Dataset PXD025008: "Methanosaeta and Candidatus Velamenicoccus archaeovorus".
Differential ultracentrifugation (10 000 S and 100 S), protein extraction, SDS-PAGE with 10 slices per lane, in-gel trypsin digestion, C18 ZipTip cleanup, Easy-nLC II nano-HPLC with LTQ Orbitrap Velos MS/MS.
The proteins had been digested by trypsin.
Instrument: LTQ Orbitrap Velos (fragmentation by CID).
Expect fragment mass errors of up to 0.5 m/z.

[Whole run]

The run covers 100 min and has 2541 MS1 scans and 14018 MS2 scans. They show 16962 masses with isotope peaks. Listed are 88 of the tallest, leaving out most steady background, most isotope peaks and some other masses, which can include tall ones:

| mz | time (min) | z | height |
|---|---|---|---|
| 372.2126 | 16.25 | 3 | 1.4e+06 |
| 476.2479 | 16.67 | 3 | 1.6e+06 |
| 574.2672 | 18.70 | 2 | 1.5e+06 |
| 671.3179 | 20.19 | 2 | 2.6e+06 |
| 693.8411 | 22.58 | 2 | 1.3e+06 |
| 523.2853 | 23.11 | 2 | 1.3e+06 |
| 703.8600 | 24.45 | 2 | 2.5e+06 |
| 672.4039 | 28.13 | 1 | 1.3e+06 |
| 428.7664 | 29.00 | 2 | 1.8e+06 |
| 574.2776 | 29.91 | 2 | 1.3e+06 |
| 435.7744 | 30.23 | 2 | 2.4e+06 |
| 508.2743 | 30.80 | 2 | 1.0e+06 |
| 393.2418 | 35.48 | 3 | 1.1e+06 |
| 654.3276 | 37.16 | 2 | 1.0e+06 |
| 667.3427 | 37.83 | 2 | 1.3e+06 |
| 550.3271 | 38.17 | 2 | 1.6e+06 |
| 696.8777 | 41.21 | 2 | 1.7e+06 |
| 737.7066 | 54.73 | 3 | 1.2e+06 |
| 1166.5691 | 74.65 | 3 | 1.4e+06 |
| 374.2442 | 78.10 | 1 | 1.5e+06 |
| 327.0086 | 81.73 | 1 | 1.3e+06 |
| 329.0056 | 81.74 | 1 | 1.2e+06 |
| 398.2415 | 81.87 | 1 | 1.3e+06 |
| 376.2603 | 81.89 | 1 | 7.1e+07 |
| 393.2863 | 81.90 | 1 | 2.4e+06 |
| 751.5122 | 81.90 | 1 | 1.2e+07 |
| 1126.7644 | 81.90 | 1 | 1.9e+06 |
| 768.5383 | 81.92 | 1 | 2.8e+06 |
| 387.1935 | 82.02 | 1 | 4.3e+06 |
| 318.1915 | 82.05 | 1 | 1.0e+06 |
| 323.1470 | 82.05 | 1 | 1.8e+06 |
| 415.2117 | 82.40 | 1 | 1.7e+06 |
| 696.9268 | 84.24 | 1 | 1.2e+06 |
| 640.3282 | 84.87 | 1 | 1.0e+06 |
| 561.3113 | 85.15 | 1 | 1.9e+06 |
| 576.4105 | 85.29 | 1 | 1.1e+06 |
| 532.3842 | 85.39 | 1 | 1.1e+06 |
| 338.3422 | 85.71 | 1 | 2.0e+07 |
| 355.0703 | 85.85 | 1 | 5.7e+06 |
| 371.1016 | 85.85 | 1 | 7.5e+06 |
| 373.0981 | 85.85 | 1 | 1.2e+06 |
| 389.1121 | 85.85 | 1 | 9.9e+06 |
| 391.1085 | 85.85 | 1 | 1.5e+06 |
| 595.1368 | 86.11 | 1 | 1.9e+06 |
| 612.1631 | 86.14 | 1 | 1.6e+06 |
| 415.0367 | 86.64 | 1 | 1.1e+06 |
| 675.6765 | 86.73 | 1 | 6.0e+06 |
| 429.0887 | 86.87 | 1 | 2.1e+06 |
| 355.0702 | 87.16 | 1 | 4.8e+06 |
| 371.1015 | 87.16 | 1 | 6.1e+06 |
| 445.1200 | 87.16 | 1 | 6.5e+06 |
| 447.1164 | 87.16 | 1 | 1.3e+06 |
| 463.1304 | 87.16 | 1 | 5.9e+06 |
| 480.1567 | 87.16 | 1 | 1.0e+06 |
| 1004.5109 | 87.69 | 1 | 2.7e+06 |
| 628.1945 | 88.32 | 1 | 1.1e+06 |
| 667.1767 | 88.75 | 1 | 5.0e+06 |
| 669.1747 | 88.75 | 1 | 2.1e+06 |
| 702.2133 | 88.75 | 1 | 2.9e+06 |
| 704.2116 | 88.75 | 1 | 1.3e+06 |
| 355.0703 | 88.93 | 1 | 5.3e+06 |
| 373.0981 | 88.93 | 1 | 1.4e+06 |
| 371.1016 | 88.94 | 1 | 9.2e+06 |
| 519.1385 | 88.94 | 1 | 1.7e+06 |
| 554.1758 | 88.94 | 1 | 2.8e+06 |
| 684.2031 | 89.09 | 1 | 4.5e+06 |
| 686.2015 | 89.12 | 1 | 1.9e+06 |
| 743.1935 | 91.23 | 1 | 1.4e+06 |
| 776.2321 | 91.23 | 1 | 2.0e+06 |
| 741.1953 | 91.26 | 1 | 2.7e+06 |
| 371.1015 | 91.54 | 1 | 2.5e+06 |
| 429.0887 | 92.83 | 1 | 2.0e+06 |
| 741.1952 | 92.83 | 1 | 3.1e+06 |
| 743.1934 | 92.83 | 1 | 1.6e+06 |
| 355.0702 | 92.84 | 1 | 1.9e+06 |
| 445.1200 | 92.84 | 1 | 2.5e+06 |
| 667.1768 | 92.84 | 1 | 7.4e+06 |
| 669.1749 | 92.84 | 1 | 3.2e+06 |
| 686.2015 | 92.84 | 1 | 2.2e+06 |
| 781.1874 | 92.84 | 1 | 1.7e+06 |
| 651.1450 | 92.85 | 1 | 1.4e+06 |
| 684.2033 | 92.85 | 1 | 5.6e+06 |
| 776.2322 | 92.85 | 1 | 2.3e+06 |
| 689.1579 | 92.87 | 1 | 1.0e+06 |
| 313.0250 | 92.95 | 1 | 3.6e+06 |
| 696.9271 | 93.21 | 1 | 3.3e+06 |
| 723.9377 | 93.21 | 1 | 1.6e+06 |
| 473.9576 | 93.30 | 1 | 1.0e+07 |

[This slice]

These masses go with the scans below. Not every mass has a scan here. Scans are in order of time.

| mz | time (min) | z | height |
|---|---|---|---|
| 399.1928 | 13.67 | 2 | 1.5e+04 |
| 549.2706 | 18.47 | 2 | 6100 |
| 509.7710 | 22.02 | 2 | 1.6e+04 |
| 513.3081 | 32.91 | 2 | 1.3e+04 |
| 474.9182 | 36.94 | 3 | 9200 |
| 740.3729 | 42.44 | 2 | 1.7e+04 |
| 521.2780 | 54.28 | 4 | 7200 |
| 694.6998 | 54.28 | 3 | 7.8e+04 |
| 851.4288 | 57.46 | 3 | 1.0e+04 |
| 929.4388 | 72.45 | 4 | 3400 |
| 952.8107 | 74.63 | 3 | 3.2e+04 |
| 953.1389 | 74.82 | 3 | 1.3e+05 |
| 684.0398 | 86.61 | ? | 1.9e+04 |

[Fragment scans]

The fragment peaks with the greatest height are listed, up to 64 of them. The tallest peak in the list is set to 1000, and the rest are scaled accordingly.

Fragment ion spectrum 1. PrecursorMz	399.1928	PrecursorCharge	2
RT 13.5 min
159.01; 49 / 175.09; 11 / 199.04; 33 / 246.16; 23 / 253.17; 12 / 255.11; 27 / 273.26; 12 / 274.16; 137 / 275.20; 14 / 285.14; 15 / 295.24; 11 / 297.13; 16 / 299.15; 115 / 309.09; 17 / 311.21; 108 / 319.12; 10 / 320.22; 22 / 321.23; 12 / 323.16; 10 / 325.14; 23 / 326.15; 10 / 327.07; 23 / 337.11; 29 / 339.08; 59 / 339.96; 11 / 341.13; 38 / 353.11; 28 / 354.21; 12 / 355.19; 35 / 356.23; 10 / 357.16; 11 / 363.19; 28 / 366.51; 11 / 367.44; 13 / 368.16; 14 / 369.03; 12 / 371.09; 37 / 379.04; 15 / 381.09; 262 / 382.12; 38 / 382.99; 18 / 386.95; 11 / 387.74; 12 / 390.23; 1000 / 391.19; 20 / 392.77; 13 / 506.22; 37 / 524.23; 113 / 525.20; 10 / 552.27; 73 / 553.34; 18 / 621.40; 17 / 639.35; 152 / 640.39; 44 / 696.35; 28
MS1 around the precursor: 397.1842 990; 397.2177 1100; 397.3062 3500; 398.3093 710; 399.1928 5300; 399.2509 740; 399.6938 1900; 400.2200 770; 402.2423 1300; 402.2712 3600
Explained peaks: y2 +VR (274.16), y4 +YD (552.27), y5 +S (639.35), y5²⁺ (320.22), y6 +G (696.35), b2 +TG (159.01), b3 +S (246.16), b5 +YD (524.23), y5-H2O²⁺ (311.21), b5-H2O (506.22), prec-H2O²⁺ (390.23), b5 M+1 (525.20), y4 M+1 (553.34), y5 M+1 (640.39)
Ranked matches:
* TGSYDVR (0.98)

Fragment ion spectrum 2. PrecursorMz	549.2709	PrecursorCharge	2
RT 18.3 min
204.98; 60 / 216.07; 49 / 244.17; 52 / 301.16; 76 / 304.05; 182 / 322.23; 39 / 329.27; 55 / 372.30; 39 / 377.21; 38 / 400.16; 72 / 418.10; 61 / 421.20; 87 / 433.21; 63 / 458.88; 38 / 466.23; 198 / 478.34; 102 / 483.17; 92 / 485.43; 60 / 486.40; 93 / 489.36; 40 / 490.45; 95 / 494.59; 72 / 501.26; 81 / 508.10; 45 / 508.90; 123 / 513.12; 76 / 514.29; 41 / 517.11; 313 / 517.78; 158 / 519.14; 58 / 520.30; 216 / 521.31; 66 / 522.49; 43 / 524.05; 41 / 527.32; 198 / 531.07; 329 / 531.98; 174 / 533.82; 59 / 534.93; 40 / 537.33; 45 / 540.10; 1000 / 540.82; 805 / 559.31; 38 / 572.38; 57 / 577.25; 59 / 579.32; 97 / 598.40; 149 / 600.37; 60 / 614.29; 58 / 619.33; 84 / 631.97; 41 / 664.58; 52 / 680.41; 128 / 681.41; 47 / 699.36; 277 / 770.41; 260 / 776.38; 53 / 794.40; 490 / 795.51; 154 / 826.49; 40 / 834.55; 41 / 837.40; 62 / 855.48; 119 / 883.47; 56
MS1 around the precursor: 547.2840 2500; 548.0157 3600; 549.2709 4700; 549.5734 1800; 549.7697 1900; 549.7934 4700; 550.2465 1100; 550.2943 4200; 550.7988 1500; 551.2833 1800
Explained peaks: y4 (466.23), y5 +I (579.32), y6 +T (680.41), y7 +N (794.40), b2 +M[Oxidation]G (204.98), b3 +V (304.05), b4 +N (418.10), b5 +T (519.14), y7-H2O (776.38), b4-H2O (400.16), b5-H2O (501.26), b6-H2O (614.29), prec-H2O²⁺ (540.10), y6 M+1 (681.41), y7 M+1 (795.51)
Ranked matches:
* M[Oxidation]GVNTITM[Oxidation]AK (0.98)

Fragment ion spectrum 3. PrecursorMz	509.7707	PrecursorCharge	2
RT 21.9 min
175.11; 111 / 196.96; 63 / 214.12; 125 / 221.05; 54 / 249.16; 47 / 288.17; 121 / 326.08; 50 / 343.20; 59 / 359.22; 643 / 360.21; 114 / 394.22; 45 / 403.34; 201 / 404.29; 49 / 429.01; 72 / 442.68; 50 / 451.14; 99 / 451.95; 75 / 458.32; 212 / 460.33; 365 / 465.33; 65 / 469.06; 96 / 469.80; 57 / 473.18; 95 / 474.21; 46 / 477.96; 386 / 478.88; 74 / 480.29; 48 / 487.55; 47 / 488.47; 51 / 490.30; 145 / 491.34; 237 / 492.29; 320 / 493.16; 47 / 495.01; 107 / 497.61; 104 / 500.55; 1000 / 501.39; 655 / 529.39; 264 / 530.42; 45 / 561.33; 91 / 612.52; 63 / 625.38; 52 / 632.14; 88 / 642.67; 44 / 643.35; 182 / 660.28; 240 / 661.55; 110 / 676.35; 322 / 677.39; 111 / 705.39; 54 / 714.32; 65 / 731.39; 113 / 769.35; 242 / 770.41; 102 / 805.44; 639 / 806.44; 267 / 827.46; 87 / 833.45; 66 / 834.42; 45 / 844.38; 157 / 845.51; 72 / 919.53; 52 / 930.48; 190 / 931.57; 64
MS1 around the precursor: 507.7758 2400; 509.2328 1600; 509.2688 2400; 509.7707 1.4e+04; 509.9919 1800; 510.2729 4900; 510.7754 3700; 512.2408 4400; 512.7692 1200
Explained peaks: y1 +R (175.11), y2 +I (288.17), y3 +A (359.22), y4 +V (458.32), y5 +A (529.39), y6 +M[Oxidation] (676.35), y7 +E (805.44), y7²⁺ (403.34), y8 +N (919.53), y8²⁺ (460.33), b2 +VN (214.12), b3 +E (343.20), b4 +M[Oxidation] (490.30), b5 +A (561.33), b6 +V (660.28), b7 +A (731.39), b8 +I (844.38), b3-NH3 (326.08), b4-NH3 (473.18), b6-NH3 (643.35), b7-NH3 (714.32), b8-NH3 (827.46), prec-H2O²⁺ (500.55), y3 M+1 (360.21), y5 M+1 (530.42), y6 M+1 (677.39), y7 M+1 (806.44), b8 M+1 (845.51)
Ranked matches:
* VNEM[Oxidation]AVAIR (0.99)

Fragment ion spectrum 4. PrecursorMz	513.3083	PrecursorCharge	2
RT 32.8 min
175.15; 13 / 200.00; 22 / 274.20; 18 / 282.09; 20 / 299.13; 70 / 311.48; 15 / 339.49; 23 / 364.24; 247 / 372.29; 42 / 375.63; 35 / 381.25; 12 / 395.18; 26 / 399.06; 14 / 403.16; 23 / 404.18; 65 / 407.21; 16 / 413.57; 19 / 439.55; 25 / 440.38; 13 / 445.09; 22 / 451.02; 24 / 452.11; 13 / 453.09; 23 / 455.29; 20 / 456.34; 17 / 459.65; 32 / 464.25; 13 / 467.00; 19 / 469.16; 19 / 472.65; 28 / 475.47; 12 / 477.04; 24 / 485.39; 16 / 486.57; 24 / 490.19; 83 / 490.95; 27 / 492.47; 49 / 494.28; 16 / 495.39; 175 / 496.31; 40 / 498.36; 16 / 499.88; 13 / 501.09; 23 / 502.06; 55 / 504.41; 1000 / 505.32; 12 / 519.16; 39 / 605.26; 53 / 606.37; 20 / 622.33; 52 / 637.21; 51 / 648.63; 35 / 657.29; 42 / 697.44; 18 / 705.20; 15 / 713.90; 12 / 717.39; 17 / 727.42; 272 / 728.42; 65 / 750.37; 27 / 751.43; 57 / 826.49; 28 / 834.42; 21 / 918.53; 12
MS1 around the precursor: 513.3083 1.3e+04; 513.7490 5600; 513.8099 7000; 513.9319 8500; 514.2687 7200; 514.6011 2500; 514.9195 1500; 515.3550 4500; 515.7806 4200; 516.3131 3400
Explained peaks: y3 +QTR (404.18), y6 +PLI (727.42), y6²⁺ (364.24), y7 +V (826.49), b2 +QA (200.00), b3 +V (299.13), b6 +PLI (622.33), b7 +Q (750.37), b6-NH3 (605.26), b8-NH3 (834.42), prec-H2O²⁺ (504.41), b6-NH3 M+1 (606.37), y6 M+1 (728.42)
Ranked matches:
* QAVPLIQTR (0.95)

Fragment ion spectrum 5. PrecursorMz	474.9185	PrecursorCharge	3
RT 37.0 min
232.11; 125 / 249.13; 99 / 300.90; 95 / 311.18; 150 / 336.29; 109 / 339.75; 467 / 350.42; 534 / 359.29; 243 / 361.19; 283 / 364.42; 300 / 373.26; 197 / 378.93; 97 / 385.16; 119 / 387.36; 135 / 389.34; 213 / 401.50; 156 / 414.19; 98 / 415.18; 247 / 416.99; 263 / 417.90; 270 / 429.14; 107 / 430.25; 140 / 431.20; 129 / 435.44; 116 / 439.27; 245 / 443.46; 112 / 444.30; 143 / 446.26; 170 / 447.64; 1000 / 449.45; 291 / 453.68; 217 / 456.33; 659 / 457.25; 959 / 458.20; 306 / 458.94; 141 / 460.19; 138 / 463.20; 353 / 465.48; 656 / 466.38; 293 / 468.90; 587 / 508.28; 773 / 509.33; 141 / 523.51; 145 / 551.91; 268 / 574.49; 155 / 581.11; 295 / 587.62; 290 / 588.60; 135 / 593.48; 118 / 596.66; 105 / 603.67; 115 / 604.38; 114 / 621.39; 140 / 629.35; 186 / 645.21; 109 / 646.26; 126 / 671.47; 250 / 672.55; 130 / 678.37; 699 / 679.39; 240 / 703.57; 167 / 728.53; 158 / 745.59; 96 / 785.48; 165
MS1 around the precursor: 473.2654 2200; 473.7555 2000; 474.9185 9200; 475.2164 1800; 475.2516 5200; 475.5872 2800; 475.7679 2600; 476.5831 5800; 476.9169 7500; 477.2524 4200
Explained peaks: y2 +GR (232.11), y3 +E (361.19), y4 +M[Oxidation] (508.28), y5 +L (621.39), y6 +G (678.37), y6²⁺ (339.75), y7²⁺ +V (389.34), y10²⁺ +KEI (574.49), b5 (646.26), b6 +V (745.59), b6²⁺ (373.26), b10²⁺ (596.66), prec-H2O³⁺ (468.90), y4 M+1 (509.33), y6 M+1 (679.39)
Ranked matches:
* QFKEIVGLM[Oxidation]EGR (0.99)

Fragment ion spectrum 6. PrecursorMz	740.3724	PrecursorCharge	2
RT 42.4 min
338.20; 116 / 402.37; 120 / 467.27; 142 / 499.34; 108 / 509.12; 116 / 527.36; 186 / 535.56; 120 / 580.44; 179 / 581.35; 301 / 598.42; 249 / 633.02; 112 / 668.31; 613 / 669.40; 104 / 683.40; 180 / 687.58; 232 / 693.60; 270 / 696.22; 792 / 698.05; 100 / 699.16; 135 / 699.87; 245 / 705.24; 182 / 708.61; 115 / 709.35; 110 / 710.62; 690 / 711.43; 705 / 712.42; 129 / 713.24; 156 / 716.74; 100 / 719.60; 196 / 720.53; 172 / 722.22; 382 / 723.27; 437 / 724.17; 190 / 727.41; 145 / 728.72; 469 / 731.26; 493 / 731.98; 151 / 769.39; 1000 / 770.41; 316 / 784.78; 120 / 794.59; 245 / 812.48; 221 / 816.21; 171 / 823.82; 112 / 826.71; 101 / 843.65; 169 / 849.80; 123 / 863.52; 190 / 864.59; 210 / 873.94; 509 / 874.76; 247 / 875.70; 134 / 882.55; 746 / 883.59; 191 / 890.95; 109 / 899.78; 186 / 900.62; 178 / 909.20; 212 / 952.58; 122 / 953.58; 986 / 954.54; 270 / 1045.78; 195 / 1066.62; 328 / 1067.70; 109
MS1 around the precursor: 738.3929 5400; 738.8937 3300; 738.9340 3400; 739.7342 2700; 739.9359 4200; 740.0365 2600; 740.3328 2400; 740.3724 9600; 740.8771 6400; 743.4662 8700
Explained peaks: y2 +YR (338.20), y3 +E (467.27), y4 +N (581.35), y5 +S (668.31), y6 +T (769.39), y7 +L (882.55), y8 +A (953.58), y9 +I (1066.62), b6 (527.36), b7 +A (598.42), b8 +L (711.43), b9 +T (812.48), b7-H2O (580.44), b9-H2O (794.59), a6 (499.34), prec-H2O²⁺ (731.26), y5 M+1 (669.40), b8 M+1 (712.42), y6 M+1 (770.41), y7 M+1 (883.59), y8 M+1 (954.54), y9 M+1 (1067.70)
Ranked matches:
* AGVGEIALTSNEYR (0.99)

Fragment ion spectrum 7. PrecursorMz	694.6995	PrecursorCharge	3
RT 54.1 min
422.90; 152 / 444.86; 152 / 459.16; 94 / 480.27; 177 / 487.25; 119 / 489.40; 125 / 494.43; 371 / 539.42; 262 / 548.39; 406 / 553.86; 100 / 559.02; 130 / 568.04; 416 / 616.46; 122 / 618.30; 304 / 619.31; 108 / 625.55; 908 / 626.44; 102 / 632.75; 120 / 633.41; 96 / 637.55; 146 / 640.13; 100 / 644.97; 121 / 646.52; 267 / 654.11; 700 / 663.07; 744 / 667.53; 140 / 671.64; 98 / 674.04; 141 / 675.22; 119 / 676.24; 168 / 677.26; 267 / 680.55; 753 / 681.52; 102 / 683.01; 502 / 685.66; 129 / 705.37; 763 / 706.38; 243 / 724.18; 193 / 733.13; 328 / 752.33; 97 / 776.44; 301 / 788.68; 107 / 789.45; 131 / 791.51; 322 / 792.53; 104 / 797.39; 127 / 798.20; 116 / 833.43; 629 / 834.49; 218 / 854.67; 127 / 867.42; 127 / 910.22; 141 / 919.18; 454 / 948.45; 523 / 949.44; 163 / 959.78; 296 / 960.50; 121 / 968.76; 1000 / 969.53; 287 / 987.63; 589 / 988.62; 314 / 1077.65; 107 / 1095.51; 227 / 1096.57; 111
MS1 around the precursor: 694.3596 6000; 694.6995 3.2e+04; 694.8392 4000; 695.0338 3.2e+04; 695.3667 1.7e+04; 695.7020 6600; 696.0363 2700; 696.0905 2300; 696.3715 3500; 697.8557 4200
Explained peaks: y4 (489.40), y5 +E (618.30), y6 +S (705.37), y7 +A (776.44), y8 +G (833.43), y9 +D (948.45), y10 +F (1095.51), y10²⁺ (548.39), y12²⁺ +PV (646.52), b8 (791.51), b9²⁺ +P (444.86), b10 +V (987.63), b10²⁺ (494.43), b11²⁺ +F (568.04), b12²⁺ +D (625.55), b13²⁺ +G (654.11), b15²⁺ +AS (733.13), b16²⁺ +E (797.39), b17²⁺ +N (854.67), b18²⁺ +E (919.18), b19²⁺ +V (968.76), b11-H2O²⁺ (559.02), b14-H2O²⁺ (680.55), y5 M+1 (619.31), y6 M+1 (706.38), b8 M+1 (792.53), y8 M+1 (834.49), y9 M+1 (949.44), b10 M+1 (988.62), y10 M+1 (1096.57)
Ranked matches:
* VLGLHVATPVFDGASENEVK (0.99)

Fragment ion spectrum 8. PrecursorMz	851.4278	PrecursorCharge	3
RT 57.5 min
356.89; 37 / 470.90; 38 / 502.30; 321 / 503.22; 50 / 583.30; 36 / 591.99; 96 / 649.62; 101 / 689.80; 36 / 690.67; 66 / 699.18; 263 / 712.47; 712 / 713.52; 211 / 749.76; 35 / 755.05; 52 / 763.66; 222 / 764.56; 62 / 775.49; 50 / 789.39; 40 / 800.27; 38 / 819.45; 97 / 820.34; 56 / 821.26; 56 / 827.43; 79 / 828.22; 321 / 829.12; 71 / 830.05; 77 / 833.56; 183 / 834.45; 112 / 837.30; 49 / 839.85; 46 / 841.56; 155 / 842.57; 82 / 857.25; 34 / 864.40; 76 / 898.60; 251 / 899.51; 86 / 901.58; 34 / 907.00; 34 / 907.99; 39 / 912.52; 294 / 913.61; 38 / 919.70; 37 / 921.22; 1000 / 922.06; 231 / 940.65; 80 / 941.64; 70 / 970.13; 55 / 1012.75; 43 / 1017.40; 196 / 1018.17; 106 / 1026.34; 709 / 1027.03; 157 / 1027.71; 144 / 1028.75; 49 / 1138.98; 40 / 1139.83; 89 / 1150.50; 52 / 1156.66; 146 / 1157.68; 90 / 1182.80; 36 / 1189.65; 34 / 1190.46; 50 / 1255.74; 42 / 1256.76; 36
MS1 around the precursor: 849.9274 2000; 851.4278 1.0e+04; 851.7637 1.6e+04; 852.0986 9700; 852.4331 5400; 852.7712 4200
Explained peaks: y4 (502.30), y6 +PL (712.47), y6²⁺ (356.89), y7 +E (841.56), y8 +G (898.60), y9 +E (1027.71), y10 +E (1156.66), y11 +V (1255.74), b9 (940.65), b9²⁺ (470.90), b12 +GNA (1182.80), b12²⁺ (591.99), b13²⁺ +D (649.62), b14²⁺ +V (699.18), b15²⁺ +E (763.66), b16²⁺ +E (828.22), b18²⁺ +GE (921.22), b20²⁺ +PL (1026.34), y4 M+1 (503.22), y6 M+1 (713.52), y7 M+1 (842.57), y8 M+1 (899.51), y9 M+1 (1028.75), y10 M+1 (1157.68), y11 M+1 (1256.76)
Ranked matches:
* RPNFAAGLLGNADVEEGEPLPETR (0.99)

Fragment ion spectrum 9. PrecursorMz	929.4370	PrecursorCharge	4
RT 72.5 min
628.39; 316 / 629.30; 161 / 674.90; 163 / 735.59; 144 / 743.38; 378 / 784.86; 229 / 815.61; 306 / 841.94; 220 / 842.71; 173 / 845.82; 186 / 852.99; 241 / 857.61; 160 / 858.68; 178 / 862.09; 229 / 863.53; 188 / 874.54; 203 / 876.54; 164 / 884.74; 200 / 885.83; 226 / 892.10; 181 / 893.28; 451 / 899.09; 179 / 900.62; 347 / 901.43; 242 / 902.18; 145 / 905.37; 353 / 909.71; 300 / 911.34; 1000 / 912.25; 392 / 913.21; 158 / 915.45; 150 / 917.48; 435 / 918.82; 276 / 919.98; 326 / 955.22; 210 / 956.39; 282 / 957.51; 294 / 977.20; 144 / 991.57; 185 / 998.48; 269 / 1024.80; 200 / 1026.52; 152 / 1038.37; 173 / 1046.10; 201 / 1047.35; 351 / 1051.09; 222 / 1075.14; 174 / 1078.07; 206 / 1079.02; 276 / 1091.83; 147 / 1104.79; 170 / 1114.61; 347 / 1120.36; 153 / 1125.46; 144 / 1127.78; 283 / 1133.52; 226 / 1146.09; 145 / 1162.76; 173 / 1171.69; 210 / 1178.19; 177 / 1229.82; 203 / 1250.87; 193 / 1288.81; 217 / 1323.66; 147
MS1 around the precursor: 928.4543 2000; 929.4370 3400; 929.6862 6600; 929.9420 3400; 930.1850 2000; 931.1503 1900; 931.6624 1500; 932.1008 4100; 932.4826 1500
Explained peaks: -
Ranked matches: not identified

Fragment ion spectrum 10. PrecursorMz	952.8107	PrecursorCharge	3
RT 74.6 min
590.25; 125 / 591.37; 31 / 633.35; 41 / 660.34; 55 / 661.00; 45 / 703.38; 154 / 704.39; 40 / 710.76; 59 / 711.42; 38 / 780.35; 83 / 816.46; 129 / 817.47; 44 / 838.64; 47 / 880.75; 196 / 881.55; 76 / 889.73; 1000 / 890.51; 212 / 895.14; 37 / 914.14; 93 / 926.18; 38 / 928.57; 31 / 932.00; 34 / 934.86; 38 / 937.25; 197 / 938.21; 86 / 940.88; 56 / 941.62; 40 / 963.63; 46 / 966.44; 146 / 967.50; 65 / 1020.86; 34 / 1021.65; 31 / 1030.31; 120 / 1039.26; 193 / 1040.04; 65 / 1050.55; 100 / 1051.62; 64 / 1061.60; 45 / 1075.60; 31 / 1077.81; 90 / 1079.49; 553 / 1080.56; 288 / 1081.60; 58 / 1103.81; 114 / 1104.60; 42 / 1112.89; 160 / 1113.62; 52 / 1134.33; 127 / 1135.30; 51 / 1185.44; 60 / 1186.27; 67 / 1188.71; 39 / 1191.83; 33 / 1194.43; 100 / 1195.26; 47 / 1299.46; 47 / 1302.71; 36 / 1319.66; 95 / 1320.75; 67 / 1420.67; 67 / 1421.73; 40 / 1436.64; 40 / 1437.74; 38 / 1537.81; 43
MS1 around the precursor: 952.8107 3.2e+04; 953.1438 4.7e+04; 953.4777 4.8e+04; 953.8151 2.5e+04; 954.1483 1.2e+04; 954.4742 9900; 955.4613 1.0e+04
Explained peaks: y5 (590.25), y6 +I (703.38), y7 +I (816.46), y8 +F (963.63), y9 +S (1050.55), y12 +PTA (1319.66), y12²⁺ (660.34), y13 +T (1420.67), y16²⁺ +PLM[Oxidation] (889.73), y19²⁺ +GEL (1039.26), y20²⁺ +F (1112.89), y21²⁺ +Y (1194.43), b5 (633.35), b6 +F (780.35), b8 +GE (966.44), b9 +L (1079.49), b12 +PLM[Oxidation] (1436.64), b13 +T (1537.81), b19²⁺ (1077.81), b20²⁺ +I (1134.33), b9-H2O (1061.60), y5 M+1 (591.37), y6 M+1 (704.39), y7 M+1 (817.47), b8 M+1 (967.50), y9 M+1 (1051.62), b9 M+1 (1080.56), y12 M+1 (1320.75), y13 M+1 (1421.73), b12 M+1 (1437.74)
Ranked matches:
* IQEVYFGELPLM[Oxidation]TPTASFIINGDER (0.99)

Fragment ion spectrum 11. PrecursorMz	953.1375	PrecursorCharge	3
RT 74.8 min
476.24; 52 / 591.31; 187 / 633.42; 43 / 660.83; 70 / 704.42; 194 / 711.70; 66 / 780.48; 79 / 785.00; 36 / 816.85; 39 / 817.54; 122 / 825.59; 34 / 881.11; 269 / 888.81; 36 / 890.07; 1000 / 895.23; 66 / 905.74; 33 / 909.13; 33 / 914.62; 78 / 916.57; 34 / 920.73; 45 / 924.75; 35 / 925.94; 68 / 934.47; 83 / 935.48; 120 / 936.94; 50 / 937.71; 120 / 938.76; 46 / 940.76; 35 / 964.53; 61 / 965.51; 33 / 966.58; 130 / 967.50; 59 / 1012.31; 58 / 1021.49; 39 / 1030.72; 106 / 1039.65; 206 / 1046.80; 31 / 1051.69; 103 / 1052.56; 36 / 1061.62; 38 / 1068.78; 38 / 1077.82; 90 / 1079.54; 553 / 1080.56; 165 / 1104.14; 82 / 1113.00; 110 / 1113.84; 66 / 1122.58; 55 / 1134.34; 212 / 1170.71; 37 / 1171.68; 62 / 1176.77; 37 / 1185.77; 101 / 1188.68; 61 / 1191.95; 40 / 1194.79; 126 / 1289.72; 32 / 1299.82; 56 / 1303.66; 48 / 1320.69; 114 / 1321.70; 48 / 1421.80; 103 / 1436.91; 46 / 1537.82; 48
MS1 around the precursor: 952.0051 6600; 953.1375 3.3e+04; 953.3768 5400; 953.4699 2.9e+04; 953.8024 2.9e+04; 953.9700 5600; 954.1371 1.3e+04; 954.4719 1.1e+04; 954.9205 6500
Against scan 10, the neutral mass is about 0.98 Da heavier. The peaks in common include scan 10's b13, b19²⁺, b20²⁺, y12²⁺, y16²⁺, y19²⁺, y20²⁺ and y21²⁺.
Explained peaks: y4 (476.24), y5 +N[Deamidated] (591.31), y6 +I (704.42), y7 +I (817.54), y8 +F (964.53), y9 +S (1051.69), y10 +A (1122.58), y12 +PT (1320.69), y12²⁺ (660.83), y13 +T (1421.80), y14²⁺ +M[Oxidation] (785.00), y16²⁺ +PL (890.07), y19²⁺ +GEL (1039.65), y20²⁺ +F (1113.00), y21²⁺ +Y (1194.79), b5 (633.42), b6 +F (780.48), b8 +GE (966.58), b9 +L (1079.54), b10 +P (1176.77), b11 +L (1289.72), b12 +M[Oxidation] (1436.91), b13 +T (1537.82), b19²⁺ (1077.82), b20²⁺ +I (1134.34), y12-NH3 (1303.66), y16-H2O²⁺ (881.11), y17-H2O²⁺ (937.71), y19-H2O²⁺ (1030.72), y20-H2O²⁺ (1104.14), y21-H2O²⁺ (1185.77), b9-H2O (1061.62), y8 M+1 (965.51), b8 M+1 (967.50), y9 M+1 (1052.56), b9 M+1 (1080.56), y12 M+1 (1321.70)
Ranked matches:
* IQEVYFGELPLM[Oxidation]TPTASFIIN[Deamidated]GDER (0.98)

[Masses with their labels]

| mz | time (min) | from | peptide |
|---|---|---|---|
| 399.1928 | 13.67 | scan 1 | TGSYDVR |
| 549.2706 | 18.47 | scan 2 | M[Oxidation]GVNTITM[Oxidation]AK |
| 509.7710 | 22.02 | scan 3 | VNEM[Oxidation]AVAIR |
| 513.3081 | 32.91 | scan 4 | QAVPLIQTR |
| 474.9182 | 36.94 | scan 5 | QFKEIVGLM[Oxidation]EGR |
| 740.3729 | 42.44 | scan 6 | AGVGEIALTSNEYR |
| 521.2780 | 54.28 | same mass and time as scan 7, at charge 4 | VLGLHVATPVFDGASENEVK |
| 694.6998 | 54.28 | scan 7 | VLGLHVATPVFDGASENEVK |
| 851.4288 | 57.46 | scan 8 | RPNFAAGLLGNADVEEGEPLPETR |
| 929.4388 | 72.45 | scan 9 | not assigned |
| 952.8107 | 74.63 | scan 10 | IQEVYFGELPLM[Oxidation]TPTASFIINGDER |
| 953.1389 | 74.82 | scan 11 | IQEVYFGELPLM[Oxidation]TPTASFIIN[Deamidated]GDER |
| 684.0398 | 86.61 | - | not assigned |